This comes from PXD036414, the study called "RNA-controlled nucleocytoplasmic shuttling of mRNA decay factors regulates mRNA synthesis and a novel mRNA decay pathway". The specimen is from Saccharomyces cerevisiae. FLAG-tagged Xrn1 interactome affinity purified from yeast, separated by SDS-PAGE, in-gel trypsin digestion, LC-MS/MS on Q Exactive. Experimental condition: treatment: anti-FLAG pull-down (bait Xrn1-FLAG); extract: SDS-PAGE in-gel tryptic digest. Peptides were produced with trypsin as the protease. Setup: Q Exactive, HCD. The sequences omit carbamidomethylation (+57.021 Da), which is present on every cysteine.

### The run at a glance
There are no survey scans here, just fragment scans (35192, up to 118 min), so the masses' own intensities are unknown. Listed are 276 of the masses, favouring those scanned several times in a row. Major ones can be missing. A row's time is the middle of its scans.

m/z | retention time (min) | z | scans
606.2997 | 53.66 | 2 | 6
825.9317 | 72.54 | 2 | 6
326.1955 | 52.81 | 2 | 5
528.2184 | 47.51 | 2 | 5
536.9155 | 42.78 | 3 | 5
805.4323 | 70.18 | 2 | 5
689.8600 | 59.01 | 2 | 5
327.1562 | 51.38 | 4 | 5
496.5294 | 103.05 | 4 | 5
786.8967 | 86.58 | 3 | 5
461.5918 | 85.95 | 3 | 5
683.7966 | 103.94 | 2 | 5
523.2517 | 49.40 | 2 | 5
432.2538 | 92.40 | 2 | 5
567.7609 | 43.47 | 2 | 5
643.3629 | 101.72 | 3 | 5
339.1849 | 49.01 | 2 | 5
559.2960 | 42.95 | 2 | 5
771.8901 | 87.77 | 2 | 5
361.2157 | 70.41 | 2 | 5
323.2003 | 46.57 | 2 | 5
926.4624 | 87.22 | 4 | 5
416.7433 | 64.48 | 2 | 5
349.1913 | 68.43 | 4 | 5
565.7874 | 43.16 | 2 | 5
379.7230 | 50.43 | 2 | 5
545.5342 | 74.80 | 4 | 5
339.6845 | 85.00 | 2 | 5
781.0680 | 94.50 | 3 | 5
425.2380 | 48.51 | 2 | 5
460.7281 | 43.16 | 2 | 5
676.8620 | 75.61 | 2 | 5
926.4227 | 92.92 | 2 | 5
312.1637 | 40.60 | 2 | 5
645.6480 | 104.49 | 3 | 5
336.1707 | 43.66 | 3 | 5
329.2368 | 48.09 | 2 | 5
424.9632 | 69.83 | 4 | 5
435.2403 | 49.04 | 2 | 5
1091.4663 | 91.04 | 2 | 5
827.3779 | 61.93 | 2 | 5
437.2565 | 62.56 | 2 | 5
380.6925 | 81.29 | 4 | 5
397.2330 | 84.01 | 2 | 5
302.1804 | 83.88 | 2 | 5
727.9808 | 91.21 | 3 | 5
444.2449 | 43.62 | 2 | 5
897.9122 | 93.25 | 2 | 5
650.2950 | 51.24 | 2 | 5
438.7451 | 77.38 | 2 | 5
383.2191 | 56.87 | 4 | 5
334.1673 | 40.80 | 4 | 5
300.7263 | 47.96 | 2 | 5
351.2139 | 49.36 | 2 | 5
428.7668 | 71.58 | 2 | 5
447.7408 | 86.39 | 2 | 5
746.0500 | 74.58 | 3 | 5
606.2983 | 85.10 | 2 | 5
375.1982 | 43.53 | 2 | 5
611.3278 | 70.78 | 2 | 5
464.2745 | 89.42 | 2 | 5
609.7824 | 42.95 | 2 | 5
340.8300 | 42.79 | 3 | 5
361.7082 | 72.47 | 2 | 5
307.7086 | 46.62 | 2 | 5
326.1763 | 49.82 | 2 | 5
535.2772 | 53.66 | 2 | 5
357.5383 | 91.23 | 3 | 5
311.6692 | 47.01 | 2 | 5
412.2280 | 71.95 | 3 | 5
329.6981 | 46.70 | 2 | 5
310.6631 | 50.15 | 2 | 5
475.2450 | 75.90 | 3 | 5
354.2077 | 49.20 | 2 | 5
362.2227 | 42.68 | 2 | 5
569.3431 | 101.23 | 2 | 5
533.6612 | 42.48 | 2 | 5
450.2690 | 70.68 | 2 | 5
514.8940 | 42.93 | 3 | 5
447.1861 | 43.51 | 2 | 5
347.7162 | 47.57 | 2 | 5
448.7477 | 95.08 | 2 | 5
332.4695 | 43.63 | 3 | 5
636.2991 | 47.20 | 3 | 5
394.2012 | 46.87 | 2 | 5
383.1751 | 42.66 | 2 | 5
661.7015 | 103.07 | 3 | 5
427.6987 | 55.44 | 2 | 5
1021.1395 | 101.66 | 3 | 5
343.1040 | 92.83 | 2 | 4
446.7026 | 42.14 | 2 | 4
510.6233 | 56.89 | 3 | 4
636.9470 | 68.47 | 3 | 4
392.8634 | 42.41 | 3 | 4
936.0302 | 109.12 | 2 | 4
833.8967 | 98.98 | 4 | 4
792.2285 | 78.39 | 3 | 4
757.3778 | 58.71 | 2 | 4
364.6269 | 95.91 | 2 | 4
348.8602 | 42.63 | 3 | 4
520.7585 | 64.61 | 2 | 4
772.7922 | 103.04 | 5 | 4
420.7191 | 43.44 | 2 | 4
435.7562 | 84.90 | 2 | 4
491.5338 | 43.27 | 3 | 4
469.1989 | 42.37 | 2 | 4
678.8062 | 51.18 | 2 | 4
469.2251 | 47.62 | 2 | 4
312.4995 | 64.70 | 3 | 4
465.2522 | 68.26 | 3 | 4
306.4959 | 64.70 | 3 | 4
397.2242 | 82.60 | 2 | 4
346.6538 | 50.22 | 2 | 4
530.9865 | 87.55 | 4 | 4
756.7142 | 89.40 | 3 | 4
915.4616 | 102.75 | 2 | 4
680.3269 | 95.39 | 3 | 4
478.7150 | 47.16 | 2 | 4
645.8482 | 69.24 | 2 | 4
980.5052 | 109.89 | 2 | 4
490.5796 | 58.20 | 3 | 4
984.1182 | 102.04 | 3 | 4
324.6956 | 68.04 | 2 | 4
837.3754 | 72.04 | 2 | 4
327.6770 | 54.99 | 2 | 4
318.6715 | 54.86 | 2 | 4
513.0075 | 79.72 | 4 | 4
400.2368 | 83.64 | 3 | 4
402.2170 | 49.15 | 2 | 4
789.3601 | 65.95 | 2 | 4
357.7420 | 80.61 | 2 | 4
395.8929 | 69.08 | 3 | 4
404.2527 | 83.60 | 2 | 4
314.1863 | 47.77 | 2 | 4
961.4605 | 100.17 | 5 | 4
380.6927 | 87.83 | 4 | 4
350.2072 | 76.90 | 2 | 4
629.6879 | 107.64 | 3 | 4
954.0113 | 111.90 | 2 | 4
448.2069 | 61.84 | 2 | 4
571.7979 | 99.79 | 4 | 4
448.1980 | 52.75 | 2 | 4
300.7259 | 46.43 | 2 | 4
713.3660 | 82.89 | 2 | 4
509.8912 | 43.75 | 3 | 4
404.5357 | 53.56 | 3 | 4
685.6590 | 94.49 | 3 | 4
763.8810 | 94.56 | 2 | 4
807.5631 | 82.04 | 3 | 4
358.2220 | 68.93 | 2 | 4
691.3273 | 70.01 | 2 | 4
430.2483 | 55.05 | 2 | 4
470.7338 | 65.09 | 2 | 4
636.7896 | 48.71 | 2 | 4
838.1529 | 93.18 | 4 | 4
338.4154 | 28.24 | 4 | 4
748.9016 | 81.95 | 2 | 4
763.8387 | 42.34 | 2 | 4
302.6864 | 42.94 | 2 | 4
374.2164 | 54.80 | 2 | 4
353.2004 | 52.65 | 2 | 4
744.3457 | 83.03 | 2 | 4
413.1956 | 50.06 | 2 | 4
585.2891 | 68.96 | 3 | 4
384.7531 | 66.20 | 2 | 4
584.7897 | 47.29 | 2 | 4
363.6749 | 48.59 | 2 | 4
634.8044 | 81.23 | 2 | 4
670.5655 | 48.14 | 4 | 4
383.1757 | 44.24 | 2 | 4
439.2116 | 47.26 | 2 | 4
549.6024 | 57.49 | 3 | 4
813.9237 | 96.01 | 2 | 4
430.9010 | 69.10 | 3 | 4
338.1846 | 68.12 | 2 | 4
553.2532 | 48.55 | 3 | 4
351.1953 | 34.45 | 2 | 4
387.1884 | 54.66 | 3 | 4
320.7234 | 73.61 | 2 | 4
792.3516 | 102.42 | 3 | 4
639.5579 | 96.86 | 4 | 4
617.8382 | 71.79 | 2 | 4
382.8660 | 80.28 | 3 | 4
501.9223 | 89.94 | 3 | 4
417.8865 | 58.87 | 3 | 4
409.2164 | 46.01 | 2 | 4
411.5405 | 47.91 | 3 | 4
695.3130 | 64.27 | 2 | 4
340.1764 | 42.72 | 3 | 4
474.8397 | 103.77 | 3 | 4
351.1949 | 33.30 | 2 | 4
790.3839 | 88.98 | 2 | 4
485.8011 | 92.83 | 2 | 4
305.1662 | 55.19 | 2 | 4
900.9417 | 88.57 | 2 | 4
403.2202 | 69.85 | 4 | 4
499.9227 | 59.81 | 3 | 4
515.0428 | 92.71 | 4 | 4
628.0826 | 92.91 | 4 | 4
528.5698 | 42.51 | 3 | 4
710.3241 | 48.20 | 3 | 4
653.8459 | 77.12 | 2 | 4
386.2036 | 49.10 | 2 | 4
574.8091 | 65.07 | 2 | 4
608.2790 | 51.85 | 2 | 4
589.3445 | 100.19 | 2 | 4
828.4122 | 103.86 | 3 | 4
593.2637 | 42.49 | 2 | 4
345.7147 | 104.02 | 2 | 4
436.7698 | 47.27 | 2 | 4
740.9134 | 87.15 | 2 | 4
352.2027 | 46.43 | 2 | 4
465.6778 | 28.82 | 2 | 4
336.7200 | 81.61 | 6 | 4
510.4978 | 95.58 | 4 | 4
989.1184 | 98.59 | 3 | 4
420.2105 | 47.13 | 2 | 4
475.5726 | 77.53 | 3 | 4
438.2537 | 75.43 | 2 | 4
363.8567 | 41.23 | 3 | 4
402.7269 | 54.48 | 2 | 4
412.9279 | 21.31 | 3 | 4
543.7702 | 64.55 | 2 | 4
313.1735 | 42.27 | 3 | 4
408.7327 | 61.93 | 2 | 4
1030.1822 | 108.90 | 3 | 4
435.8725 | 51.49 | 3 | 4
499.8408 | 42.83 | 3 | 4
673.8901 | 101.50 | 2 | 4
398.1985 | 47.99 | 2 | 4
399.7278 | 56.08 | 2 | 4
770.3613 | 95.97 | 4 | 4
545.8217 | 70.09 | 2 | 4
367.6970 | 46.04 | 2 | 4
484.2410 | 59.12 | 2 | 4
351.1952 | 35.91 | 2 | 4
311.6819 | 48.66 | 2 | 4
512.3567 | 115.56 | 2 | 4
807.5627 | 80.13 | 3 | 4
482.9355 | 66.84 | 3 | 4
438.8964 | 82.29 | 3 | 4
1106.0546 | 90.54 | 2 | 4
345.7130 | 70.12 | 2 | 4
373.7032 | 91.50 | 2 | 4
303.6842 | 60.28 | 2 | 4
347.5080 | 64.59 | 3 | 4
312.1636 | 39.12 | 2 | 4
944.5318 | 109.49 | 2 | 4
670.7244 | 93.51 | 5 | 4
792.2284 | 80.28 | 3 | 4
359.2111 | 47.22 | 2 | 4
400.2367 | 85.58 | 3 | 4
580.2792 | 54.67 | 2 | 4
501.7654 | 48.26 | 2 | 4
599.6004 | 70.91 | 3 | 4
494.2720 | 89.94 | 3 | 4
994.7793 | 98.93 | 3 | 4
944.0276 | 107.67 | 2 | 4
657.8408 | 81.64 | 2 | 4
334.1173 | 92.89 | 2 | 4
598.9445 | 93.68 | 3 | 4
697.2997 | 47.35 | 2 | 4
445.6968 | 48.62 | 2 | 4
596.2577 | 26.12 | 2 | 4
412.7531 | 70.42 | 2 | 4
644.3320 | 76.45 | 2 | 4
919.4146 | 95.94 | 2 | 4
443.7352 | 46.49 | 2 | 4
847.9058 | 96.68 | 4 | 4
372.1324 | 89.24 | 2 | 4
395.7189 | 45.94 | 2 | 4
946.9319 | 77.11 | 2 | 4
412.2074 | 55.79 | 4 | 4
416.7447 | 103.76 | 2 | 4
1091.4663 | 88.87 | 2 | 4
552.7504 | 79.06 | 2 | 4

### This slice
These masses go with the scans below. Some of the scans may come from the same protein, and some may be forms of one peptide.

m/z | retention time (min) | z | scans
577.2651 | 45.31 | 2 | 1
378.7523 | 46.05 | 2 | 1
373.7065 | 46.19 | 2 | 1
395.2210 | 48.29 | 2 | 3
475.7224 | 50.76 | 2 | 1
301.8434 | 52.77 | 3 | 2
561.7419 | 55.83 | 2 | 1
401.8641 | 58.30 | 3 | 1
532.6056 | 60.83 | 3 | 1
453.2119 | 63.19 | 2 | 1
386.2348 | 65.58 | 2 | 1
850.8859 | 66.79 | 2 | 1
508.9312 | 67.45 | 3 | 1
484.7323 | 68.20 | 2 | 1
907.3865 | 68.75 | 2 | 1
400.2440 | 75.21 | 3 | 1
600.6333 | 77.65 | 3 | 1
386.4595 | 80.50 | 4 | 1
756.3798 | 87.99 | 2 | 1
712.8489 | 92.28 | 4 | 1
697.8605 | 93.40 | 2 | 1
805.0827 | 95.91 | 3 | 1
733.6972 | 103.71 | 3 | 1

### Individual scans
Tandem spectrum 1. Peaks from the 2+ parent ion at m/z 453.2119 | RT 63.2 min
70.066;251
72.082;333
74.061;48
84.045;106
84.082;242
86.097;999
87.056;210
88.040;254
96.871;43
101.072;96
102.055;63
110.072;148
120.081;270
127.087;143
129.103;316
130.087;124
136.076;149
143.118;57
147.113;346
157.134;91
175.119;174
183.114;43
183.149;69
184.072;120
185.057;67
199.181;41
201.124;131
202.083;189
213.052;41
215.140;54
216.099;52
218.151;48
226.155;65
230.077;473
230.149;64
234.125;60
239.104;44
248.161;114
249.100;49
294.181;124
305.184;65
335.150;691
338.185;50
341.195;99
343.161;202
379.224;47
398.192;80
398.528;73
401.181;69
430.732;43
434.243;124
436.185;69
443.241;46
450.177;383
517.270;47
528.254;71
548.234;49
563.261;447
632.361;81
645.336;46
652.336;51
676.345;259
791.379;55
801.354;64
Ions assigned: y1 175.119, y2 335.150, y3 450.177, y4 563.261, y5 676.345, y6 791.379, b2 230.077, b3 343.161, b2-NH3 213.052, a1 87.056, a2 202.083, imm. L/I 86.097, imm. D 88.040
Best hit: NDLIDCR - 99%
From: Translation initiation factor eIF2B subunit epsilon (GCD6, P32501)

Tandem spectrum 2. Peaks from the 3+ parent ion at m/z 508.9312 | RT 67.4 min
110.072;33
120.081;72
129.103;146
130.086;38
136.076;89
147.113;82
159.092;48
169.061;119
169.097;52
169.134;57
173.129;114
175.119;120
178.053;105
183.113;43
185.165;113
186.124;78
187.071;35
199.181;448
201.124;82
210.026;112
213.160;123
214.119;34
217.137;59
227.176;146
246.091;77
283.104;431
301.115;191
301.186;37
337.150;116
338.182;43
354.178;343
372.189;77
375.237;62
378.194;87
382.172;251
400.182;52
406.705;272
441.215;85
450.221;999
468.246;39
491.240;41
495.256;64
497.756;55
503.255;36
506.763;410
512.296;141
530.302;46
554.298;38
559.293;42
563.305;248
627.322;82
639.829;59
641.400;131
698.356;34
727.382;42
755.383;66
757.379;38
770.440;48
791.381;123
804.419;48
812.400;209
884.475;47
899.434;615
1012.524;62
Ions assigned: y1 175.119, y3 375.237, y4 512.296, y5 627.322, y6 698.356, y7 755.383, y7^2 378.194, y8 812.400, y8^2 406.705, y9 899.434, y9^2 450.221, y10 1012.524, y10^2 506.763, y11^2 563.305, b2 187.071, b3 301.115, b4 400.182, y9-H2O^2 441.215, y10-H2O^2 497.756, y11-H2O^2 554.298, b2-H2O 169.061, b3-H2O 283.104, b4-H2O 382.172, b5-H2O 495.256, a4 372.189, precursor-NH3^3 503.255, IS-CO internal 173.129, IS-H2O internal 183.113, VL-CO internal 185.165, NV-CO internal 186.124, LI-CO internal 199.181, IS internal 201.124, VL internal 213.160, NV internal 214.119, LI internal 227.176, HTV internal 338.182, imm. H 110.072
Best hit: EGNVLISGGADHTVR - 99%
From: SAGA complex/transcription factor TFIID complex subunit TAF5 (TAF5, P38129)

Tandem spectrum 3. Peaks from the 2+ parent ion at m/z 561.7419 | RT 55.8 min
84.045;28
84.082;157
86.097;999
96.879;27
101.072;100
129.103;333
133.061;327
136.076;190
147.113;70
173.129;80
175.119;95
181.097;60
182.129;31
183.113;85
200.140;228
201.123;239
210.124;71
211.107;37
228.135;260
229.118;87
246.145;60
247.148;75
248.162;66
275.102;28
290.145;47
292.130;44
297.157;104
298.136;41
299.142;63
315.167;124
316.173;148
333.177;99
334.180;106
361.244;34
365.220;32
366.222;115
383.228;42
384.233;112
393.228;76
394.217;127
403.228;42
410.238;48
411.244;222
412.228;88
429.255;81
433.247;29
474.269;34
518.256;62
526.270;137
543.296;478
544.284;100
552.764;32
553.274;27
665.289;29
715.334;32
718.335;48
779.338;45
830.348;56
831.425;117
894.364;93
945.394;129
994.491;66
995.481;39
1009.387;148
Ions assigned: y1 175.119, y2 290.145, y3 403.228, y4 518.256, y5 665.289, y6 779.338, y7 894.364, y8 1009.387, b2 229.118, y6-CH4SO 715.334, y8-CH4SO 945.394, b2-H2O 211.107, a2 201.123, imm. L/I 86.097
Best hit: IDDNM(+15.99)DLDR - 99%
From: Translation initiation factor eIF2B subunit epsilon (GCD6, P32501)

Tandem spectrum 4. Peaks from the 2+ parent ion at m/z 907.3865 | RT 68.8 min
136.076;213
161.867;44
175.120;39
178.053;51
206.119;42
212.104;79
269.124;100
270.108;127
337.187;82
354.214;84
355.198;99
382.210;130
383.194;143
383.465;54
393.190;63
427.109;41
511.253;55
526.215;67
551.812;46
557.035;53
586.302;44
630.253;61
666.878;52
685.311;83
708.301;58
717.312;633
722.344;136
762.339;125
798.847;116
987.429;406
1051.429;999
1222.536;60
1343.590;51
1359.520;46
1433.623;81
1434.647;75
Ions assigned: none made
Best hit: no confident match

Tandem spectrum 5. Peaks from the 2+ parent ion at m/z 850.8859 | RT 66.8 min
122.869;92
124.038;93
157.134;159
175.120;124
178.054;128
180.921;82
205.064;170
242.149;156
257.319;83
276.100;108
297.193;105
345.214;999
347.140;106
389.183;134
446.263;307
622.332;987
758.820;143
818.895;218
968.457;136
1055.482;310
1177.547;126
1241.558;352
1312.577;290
Ions assigned: y3 345.214, y4 446.263, y8 968.457, y9 1055.482, y11 1241.558, y12 1312.577, y14^2 758.820, b3 242.149, b4 389.183, y11-CH4SO 1177.547, a2 157.134, GM(+15.99) internal 205.064, GM(+15.99)A internal 276.100
Best hit: ALGM(+15.99)AGESNM(+15.99)NFTPTK - 99%
From: Nuclear polyadenylated RNA-binding protein NAB2 (NAB2, P32505)

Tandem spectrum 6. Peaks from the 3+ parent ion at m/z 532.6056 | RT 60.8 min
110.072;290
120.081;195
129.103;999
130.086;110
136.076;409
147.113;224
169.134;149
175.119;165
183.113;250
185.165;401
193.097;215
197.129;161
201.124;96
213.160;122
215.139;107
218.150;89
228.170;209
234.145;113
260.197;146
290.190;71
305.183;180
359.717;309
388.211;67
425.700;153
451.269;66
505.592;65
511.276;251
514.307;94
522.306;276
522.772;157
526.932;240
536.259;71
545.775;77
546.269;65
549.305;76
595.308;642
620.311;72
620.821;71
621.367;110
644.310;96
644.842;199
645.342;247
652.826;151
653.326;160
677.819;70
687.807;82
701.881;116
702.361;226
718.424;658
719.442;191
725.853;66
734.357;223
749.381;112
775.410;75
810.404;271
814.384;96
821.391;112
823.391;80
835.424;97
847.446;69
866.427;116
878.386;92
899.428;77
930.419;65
Ions assigned: y1 175.119, y3 451.269, y4 522.306, y5 621.367, y6 718.424, y6^2 359.717, y11^2 652.826, y12^2 734.357, b7 878.386, y11-NH3^2 644.310, y12-CH4SO^2 702.361, y12-NH3^2 725.853, b7-CH4SO 814.384, precursor-CH4SO^3 511.276, precursor-NH3^3 526.932, imm. H 110.072, imm. Y 136.076, y11^2 13C 653.326
Best hit: KYNSM(+15.99)THPVAIYR - 99%
From: Replication factor C subunit 1 (RFC1, P38630)

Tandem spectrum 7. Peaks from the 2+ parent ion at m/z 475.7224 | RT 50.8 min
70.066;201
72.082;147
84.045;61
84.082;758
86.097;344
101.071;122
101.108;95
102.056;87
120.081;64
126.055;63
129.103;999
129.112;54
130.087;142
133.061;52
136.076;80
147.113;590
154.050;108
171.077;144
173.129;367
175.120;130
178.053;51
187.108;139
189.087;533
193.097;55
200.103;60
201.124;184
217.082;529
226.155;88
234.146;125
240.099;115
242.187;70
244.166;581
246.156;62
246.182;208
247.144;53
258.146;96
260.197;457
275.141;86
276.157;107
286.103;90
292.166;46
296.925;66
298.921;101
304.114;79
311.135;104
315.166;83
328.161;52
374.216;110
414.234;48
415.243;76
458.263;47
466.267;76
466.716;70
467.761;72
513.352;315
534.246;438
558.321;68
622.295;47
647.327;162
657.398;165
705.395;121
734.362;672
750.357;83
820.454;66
Ions assigned: y1 175.120, y2 246.156, y3 374.216, y4 534.246, y5 647.327, y6 734.362, b2 217.082, b3 304.114, b3-H2O 286.103, a2 189.087, precursor-H2O^2 466.716, imm. E-H2O 84.045, imm. L/I 86.097, imm. Q 101.071, imm. E 102.056, imm. R 129.112
Best hit: SESLCQAR - 99%
From: Serine hydroxymethyltransferase, mitochondrial (SHM1, P37292)
Further peaks fit a co-eluting peptide: KYVGSAVPK/2 at m/z 474.78, with y1 147.113, y2 244.166, b2 292.166, y6 558.321, y7 657.398, b7 705.395, y8 820.454

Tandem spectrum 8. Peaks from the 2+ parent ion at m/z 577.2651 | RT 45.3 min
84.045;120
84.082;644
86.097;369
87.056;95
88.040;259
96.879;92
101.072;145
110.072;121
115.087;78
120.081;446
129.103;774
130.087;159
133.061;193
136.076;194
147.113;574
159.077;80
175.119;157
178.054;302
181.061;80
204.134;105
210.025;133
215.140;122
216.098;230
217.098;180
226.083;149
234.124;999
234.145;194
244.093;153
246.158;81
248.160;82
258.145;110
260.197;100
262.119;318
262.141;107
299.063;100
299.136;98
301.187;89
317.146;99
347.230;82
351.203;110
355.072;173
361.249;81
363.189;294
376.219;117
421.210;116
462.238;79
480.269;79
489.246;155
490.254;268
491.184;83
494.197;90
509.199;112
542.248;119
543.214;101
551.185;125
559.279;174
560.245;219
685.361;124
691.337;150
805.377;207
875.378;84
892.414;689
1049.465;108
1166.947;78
Ions assigned: y1 147.113, y2 234.145, y4 376.219, y7 691.337, y8 805.377, y9 892.414, b2 262.119, y1-H2O 129.103, y1-NH3 130.087, y9-NH3 875.378, a1 87.056, a2 234.124, imm. K-NH3 84.082, imm. F 120.081
Best hit: NFSNSNNAASK - 99%
From: Suppressor protein MPT5 (MPT5, P39016)

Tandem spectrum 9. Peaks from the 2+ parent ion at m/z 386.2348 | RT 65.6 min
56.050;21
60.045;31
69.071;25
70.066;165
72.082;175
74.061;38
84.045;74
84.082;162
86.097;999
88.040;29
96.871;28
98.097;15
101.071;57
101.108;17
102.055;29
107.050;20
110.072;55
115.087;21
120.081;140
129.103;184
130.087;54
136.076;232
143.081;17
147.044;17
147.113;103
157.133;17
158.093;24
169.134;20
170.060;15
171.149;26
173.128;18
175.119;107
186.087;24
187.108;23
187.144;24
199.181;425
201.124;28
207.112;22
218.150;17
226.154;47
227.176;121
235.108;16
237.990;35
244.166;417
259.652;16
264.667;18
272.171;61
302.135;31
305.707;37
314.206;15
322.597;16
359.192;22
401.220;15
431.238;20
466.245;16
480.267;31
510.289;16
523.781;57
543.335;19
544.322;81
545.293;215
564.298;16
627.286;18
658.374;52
Ions assigned: y1 147.113, y2 244.166, y3 359.192, y5 545.293, y6 658.374, b2 227.176, b3 314.206, y1-H2O 129.103, y1-NH3 130.087, y2-H2O 226.154, b5-H2O 510.289, a2 199.181, LS-CO internal 173.128, SV internal 187.108, LS internal 201.124, SVD internal 302.135, imm. S 60.045, imm. P 70.066, imm. V 72.082, imm. K-NH3 84.082, imm. L/I 86.097, imm. D 88.040, imm. K 101.108
Best hit: LLSVDPK - 99%
From: 5-oxoprolinase (OXP1, P28273)

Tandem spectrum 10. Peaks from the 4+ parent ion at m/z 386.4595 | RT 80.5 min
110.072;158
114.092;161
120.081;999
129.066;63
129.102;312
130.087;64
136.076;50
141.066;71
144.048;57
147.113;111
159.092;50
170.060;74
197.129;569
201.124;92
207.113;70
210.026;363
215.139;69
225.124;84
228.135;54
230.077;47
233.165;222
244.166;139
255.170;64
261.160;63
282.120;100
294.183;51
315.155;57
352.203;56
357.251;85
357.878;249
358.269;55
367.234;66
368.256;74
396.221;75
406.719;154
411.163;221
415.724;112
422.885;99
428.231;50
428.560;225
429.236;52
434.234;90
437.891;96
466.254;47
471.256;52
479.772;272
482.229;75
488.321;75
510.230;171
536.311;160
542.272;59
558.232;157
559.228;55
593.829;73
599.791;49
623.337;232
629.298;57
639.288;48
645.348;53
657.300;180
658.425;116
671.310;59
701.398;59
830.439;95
Ions assigned: y1 147.113, y2 244.166, y3 357.251, y6 701.398, y7 830.439, y7^2 415.724, y8^2 479.772, y9^2 536.311, y9^3 357.878, y10^2 593.829, y10^3 396.221, y11^3 434.234, b8^2 471.256, y1-H2O 129.102, y1-NH3 130.087, y7-H2O^2 406.719, b2-H2O 225.124, a2 215.139
Best hit: ELNDLKEVNMIPK - 75%

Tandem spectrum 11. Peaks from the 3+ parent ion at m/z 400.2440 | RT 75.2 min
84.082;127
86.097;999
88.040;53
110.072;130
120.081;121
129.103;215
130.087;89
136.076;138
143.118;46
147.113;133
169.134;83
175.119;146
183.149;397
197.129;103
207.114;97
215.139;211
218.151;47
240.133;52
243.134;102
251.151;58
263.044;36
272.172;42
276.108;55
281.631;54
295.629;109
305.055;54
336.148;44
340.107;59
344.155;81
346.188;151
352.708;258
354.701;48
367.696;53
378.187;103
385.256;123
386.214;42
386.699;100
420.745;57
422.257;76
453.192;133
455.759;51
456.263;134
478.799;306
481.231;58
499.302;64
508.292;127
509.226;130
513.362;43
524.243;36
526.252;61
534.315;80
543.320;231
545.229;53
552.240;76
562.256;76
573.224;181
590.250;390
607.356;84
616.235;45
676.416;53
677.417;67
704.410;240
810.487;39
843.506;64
Ions assigned: y1 147.113, y2 218.151, y8 843.506, y8^2 422.257, y9^2 478.799, y10^2 543.320, b2 243.134, y1-H2O 129.103, y1-NH3 130.087, y10-H2O^2 534.315, a2 215.139, imm. K-NH3 84.082, imm. L/I 86.097
Best hit: IELSLRPATAK - 99%
From: rRNA biogenesis protein RRP5 (RRP5, Q05022)

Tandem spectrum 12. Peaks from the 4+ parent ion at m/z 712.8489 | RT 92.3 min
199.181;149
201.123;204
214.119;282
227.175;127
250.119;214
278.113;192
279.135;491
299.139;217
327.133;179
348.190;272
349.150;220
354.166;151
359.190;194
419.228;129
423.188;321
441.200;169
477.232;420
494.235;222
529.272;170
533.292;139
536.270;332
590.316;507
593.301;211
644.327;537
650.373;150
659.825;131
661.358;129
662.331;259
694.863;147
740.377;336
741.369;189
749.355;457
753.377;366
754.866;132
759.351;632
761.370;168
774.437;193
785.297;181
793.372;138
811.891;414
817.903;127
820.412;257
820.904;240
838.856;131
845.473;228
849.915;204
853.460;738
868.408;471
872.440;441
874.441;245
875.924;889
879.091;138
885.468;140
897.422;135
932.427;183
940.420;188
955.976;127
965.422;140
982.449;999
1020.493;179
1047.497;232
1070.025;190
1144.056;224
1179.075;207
Ions assigned: y3 348.190, y4 477.232, y5 590.316, y6 753.377, y7 868.408, y8 982.449, y16^2 940.420, b5 494.235, b6 593.301, b7 740.377, b8 853.460, b14^2 754.866, b15^2 811.891, b16^2 875.924, y8-NH3 965.422
Best hit: AGVHEVFLICSSHANQINDYIENSK selected as M+3 - 99%
From: Translation initiation factor eIF2B subunit epsilon (GCD6, P32501)

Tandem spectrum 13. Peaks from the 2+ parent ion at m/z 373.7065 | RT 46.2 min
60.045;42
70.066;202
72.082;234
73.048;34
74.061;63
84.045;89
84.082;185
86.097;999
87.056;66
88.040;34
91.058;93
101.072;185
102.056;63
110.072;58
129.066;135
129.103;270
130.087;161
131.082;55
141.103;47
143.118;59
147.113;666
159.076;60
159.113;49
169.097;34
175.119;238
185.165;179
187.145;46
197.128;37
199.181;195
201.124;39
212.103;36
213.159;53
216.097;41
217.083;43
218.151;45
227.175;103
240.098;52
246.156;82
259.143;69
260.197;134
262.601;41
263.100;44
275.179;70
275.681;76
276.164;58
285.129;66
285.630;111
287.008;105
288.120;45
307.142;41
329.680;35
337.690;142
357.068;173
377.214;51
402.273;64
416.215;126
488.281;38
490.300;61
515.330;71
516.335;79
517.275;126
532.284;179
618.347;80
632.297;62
Ions assigned: y1 147.113, y2 218.151, y4 402.273, y6 618.347, b2 129.066, b3 216.097, y1-H2O 129.103, y1-NH3 130.087, y2-NH3 201.124, a2 101.072, ASE internal 288.120, imm. S 60.045, imm. E-H2O 84.045, imm. K-NH3 84.082, imm. L/I 86.097, imm. E 102.056
Best hit: GASEALAK - 90%; or QESAALK - 5%
Different peptides fit this precursor.
From: Replication factor C subunit 1 (RFC1, P38630)

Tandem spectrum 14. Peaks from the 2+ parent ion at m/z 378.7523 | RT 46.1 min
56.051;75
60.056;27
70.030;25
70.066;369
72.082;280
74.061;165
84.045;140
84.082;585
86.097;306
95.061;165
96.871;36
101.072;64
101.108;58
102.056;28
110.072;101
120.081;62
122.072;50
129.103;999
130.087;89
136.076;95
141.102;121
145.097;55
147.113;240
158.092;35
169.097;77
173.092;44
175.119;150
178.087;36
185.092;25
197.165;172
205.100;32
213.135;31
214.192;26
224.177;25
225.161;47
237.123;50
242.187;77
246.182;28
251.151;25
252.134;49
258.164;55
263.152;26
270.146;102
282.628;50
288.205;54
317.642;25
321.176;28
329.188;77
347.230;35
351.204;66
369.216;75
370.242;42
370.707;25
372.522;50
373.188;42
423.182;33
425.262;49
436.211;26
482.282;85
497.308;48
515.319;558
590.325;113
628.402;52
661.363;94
Ions assigned: y1 147.113, y2 246.182, y3 347.230, y5 515.319, y5^2 258.164, y6 628.402, b2 242.187, y1-H2O 129.103, y1-NH3 130.087, y5-H2O 497.308, b2-H2O 224.177, b2-NH3 225.161, a1 101.108, a2 214.192, precursor-NH3^2 370.242, PAT-H2O internal 252.134, PAT internal 270.146, PATV internal 369.216, imm. P 70.066, imm. V 72.082, imm. T 74.061, imm. K-NH3 84.082, imm. L/I 86.097
Best hit: KIPATVK - 95%
From: Replication factor C subunit 1 (RFC1, P38630)

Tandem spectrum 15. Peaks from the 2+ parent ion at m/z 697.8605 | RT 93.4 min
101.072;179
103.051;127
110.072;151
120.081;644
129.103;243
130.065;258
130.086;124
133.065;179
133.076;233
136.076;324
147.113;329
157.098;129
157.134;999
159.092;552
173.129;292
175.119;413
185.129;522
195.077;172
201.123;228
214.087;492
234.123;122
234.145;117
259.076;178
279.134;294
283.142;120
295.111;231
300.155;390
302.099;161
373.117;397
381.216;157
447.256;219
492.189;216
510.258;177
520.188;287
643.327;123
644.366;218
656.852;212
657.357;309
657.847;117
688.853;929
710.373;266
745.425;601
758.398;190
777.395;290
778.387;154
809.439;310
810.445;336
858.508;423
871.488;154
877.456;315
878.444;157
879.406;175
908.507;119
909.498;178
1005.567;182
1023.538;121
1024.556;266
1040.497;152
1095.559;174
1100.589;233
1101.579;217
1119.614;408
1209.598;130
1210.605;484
Ions assigned: y1 175.119, y5 644.366, y6 745.425, y7 858.508, y8 1005.567, y9 1119.614, b2-NH3 259.076, b3-NH3 373.117, b4-NH3 520.188, a1 101.072, precursor-H2O^2 688.853, imm. F 120.081
Best hit: QM(+15.99)NFLTNELIR - 98%
From: SWI/SNF complex subunit SWI3 (SWI3, P32591)

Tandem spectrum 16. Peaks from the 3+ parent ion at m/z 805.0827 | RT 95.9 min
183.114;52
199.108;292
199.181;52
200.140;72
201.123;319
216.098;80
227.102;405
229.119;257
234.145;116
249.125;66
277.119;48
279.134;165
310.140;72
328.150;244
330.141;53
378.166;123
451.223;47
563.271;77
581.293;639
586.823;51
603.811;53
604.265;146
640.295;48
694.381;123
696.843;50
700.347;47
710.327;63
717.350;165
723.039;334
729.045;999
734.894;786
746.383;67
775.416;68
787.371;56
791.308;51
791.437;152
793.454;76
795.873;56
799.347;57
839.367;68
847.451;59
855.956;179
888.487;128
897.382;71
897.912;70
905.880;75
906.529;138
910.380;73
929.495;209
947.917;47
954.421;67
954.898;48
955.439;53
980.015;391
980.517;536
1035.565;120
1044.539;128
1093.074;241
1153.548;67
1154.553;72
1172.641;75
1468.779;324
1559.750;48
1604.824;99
Ions assigned: y2 234.145, y3^2 199.108, y5 581.293, y6 694.381, y7 793.454, y8 906.529, y9 1035.565, y10 1172.641, y10^2 586.823, y13 1468.779, y13^2 734.894, y14^2 791.437, y15^2 855.956, y16^2 929.495, y17^2 980.015, y18^2 1044.539, y19^2 1093.074, y19^3 729.045, b2 229.119, y15-NH3^2 847.451, b10-NH3 1153.548, a2 201.123, EP internal 227.102, TF internal 249.125, FE internal 277.119, PET-H2O internal 310.140, PET internal 328.150, ETF internal 378.166, PETFE internal 604.265, PETFEI internal 717.350, y17^2 13C 980.517, b10-NH3 13C 1154.553
Best hit: VEPETFEIPQAHEIVIPSYSK - 99%
From: SWI/SNF complex subunit SWI3 (SWI3, P32591)

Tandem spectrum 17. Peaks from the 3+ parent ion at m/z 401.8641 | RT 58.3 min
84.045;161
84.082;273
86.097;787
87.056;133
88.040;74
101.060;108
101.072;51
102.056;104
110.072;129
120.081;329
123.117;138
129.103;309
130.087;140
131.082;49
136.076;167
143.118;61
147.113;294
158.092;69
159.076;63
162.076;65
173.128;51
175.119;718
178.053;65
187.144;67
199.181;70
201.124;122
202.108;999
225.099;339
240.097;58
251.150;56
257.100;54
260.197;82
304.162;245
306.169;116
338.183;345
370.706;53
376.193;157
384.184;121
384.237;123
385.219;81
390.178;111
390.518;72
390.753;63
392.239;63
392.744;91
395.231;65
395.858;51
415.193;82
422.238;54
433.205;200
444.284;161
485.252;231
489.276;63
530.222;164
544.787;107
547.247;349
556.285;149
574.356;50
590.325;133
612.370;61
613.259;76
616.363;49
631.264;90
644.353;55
Ions assigned: y1 175.119, y2 304.162, y3 433.205, y4 547.247, b2 225.099, b3 338.183, b4 485.252, b5 556.285, y1-NH3 158.092, y3-H2O 415.193, y4-NH3 530.222, y5-NH3 631.264, precursor-H2O^3 395.858, HI internal 251.150, imm. E-H2O 84.045, imm. L/I 86.097, imm. N 87.056, imm. E 102.056, imm. H 110.072, imm. F 120.081
Best hit: SHIFATNEER - 99%
From: SWI/SNF complex subunit SWI3 (SWI3, P32591)

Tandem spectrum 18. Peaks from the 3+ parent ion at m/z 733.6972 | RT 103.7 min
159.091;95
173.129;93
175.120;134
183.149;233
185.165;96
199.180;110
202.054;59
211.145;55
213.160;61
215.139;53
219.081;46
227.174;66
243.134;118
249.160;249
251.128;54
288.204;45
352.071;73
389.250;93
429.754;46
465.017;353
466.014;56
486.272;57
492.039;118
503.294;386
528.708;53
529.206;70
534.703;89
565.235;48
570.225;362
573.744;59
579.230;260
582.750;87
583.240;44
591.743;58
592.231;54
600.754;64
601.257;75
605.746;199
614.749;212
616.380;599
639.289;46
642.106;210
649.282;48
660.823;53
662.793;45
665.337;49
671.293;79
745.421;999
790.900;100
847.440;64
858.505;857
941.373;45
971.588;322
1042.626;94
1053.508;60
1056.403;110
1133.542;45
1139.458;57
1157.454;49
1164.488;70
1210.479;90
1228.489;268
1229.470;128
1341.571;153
Ions assigned: y1 175.120, y2 288.204, y3 389.250, y4 503.294, y5 616.380, y6 745.421, y7 858.505, y7^2 429.754, y8 971.588, y9 1042.626, b2 219.081, b8 941.373, b9 1056.403, b9^2 528.708, b10 1157.454, b10^2 579.230, b11 1228.489, b11^2 614.749, b12 1341.571, b12^2 671.293, y4-NH3 486.272, b10-H2O 1139.458, b10-H2O^2 570.225, b11-CH4SO 1164.488, b11-H2O 1210.479, b11-H2O^2 605.746, LL-CO internal 199.180, TL internal 215.139, LL internal 227.174, LE internal 243.134, b9^2 13C 529.206
Best hit: AM(+15.99)ENNHDLDTALLELNTLR - 99%
From: Translation initiation factor eIF2B subunit epsilon (GCD6, P32501)

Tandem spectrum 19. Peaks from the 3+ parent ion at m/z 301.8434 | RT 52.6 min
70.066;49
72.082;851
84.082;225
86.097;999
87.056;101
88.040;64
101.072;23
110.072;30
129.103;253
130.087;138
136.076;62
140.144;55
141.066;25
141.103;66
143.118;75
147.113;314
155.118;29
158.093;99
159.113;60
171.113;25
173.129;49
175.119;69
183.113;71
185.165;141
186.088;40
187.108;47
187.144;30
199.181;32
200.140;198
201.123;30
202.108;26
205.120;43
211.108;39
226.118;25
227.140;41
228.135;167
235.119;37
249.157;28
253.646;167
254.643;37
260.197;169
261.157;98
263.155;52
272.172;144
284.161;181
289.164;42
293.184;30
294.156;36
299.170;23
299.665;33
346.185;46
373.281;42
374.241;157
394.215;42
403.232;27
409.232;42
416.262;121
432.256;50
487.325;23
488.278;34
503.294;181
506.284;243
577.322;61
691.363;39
Ions assigned: y1 175.119, y2 272.172, y3 409.232, y3^2 205.120, y4 506.284, y4^2 253.646, y5 577.322, y5^2 289.164, y6 691.363, y6^2 346.185, y1-NH3 158.093, y7-NH3^2 394.215, a2 185.165, NA internal 186.088, LN-CO internal 200.140, LN internal 228.135, PH internal 235.119, LNA internal 299.170, imm. P 70.066, imm. V 72.082, imm. L/I 86.097, imm. N 87.056, imm. H 110.072
Best hit: VLNAPHPR - 99%
From: Glutamine--tRNA ligase (GLN4, P13188)

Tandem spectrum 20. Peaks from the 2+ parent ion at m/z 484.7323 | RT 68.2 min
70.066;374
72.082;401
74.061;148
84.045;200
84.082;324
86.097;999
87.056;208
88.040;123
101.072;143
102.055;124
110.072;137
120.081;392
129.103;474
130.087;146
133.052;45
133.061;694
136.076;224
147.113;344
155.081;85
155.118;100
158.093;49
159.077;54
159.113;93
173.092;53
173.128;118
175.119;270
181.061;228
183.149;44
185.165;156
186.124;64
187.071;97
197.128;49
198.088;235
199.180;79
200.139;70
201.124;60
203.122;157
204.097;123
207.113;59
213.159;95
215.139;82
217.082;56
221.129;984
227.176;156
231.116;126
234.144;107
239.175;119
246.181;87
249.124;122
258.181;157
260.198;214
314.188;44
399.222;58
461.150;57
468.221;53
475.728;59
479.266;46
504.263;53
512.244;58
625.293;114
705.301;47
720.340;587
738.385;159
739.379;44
Ions assigned: y1 147.113, y2 260.198, y4 504.263, y6 720.340, b2 249.124, y1-H2O 129.103, y1-NH3 130.087, b2-H2O 231.116, a1 74.061, a2 221.129, precursor-H2O^2 475.728, SEED internal 461.150, imm. E-H2O 84.045, imm. K-NH3 84.082, imm. L/I 86.097, imm. D 88.040, imm. E 102.055, imm. F 120.081
Best hit: TFSEEDLK - 95%
From: rRNA biogenesis protein RRP5 (RRP5, Q05022)

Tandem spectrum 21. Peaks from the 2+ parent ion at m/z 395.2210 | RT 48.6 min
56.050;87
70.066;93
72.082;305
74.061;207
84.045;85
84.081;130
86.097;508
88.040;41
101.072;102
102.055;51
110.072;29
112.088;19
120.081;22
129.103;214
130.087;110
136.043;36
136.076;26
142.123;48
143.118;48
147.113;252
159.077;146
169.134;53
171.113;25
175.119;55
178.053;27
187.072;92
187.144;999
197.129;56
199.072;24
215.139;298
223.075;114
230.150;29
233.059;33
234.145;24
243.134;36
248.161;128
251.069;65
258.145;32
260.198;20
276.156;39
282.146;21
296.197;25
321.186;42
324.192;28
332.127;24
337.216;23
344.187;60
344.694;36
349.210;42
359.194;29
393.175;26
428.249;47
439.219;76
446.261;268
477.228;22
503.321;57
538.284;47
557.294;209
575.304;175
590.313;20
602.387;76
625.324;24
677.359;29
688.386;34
Ions assigned: y1 147.113, y2 248.161, y3 349.210, y4 446.261, y5 575.304, y6 688.386, y6^2 344.694, b2 215.139, y1-H2O 129.103, y1-NH3 130.087, y2-H2O 230.150, y4-H2O 428.249, y5-H2O 557.294, b2-H2O 197.129, b6-H2O 625.324, a1 74.061, a2 187.144, LE internal 243.134, imm. P 70.066, imm. E-H2O 84.045, imm. K-NH3 84.081, imm. L/I 86.097, imm. E 102.055
Best hit: TLEPTTK - 99%
From: Serine hydroxymethyltransferase, mitochondrial (SHM1, P37292)

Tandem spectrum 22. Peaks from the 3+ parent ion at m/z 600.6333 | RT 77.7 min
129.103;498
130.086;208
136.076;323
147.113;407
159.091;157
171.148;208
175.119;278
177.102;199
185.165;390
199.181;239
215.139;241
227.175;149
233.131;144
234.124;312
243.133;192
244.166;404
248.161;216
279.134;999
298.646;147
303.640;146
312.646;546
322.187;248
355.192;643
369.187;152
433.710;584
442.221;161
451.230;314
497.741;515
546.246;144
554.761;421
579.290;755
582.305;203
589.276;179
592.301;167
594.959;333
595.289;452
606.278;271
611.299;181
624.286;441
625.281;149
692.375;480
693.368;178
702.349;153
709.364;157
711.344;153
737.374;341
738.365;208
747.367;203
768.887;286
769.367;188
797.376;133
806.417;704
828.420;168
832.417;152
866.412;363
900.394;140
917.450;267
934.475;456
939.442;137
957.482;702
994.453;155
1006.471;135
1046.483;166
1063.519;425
Ions assigned: y1 175.119, y2 322.187, y3 451.230, y4 579.290, y5 692.375, y6 806.417, y7 934.475, y8 1063.519, b5 624.286, b5^2 312.646, b6 737.374, b6^2 369.187, b7 866.412, b7^2 433.710, b8^2 497.741, b9^2 554.761, b10^2 611.299, y7-NH3 917.450, y8-NH3 1046.483, b5-H2O 606.278, b5-H2O^2 303.640, b9-NH3^2 546.246, precursor-NH3^3 594.959, IE-CO internal 215.139, IE internal 243.133, precursor-NH3^3 13C 595.289
Best hit: HRDQSIEQNLQEFR - 99%
From: Glutamine--tRNA ligase (GLN4, P13188)

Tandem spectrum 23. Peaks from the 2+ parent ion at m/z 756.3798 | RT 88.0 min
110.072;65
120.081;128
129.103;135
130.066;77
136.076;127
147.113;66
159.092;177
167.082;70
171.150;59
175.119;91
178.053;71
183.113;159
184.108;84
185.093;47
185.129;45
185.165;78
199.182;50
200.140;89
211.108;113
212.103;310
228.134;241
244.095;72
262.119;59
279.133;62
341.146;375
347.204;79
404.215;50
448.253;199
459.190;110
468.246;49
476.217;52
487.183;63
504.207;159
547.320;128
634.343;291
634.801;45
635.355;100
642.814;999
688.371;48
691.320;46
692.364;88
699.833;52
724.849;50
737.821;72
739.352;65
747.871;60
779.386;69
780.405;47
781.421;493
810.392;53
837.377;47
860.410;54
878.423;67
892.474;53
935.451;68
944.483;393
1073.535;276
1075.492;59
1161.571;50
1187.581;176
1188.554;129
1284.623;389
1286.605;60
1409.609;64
Ions assigned: y1 175.119, y3 347.204, y4 448.253, y5 547.320, y7 781.421, y8 944.483, y9 1073.535, y11 1284.623, y11^2 642.814, y12^2 699.833, b2 228.134, y12-NH3^2 691.320, b2-NH3 211.108, a2 200.140, precursor-NH3^2 747.871, NP-CO internal 184.108, NP internal 212.103, NE internal 244.095, PNE internal 341.146, PNEY internal 504.207, imm. F 120.081, imm. Y 136.076
Best hit: LNPNEYFSVTTAR - 99%
From: SWI/SNF complex subunit SWI3 (SWI3, P32591)

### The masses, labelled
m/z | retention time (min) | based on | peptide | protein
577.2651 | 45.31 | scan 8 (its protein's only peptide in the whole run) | NFSNSNNAASK | MPT5 (rests on one peptide)
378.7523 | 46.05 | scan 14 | KIPATVK | RFC1
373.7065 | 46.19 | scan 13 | GASEALAK | RFC1
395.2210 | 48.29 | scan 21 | TLEPTTK | SHM1
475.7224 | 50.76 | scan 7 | SESLCQAR | SHM1
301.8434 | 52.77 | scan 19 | VLNAPHPR | GLN4
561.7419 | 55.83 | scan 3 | IDDNM(+15.99)DLDR | GCD6
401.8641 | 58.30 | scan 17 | SHIFATNEER | SWI3
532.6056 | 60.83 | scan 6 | KYNSM(+15.99)THPVAIYR | RFC1
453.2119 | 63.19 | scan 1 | NDLIDCR | GCD6
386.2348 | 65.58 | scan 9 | LLSVDPK | OXP1
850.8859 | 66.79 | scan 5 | ALGM(+15.99)AGESNM(+15.99)NFTPTK | NAB2
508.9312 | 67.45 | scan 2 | EGNVLISGGADHTVR | TAF5
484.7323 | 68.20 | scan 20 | TFSEEDLK | RRP5
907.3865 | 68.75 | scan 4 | unknown | -
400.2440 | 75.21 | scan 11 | IELSLRPATAK | RRP5
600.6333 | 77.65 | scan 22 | HRDQSIEQNLQEFR | GLN4
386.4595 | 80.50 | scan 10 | ELNDLKEVNMIPK (uncertain) | -
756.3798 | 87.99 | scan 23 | LNPNEYFSVTTAR | SWI3
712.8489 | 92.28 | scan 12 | AGVHEVFLICSSHANQINDYIENSK selected as M+3 | GCD6
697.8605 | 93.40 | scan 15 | QM(+15.99)NFLTNELIR | SWI3
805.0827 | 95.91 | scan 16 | VEPETFEIPQAHEIVIPSYSK | SWI3
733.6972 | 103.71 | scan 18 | AM(+15.99)ENNHDLDTALLELNTLR | GCD6

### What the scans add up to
- Scans 1, 3, 12 and 18: 4 peptides of Translation initiation factor eIF2B subunit epsilon (GCD6, P32501). These scans cover residues 70-94, 228-234, 420-428 and 556-574 of its 712 residues.
- Scans 6, 13 and 14: 3 peptides of Replication factor C subunit 1 (RFC1, P38630). These scans cover residues 175-182, 761-767 and 773-785 of its 861 residues.
- Scans 7 and 21: 2 peptides of Serine hydroxymethyltransferase, mitochondrial (SHM1, P37292). These scans cover residues 99-106 and 444-450 of its 490 residues.
- Scans 11 and 20: 2 peptides of rRNA biogenesis protein RRP5 (RRP5, Q05022). These scans cover residues 372-379 and 1154-1164 of its 1729 residues.
- Scans 15, 16, 17 and 23: 4 peptides of SWI/SNF complex subunit SWI3 (SWI3, P32591). These scans cover residues 292-312, 356-368 and 668-688 of its 825 residues.
- Scans 19 and 22: 2 peptides of Glutamine--tRNA ligase (GLN4, P13188). These scans cover residues 374-387 and 422-429 of its 809 residues.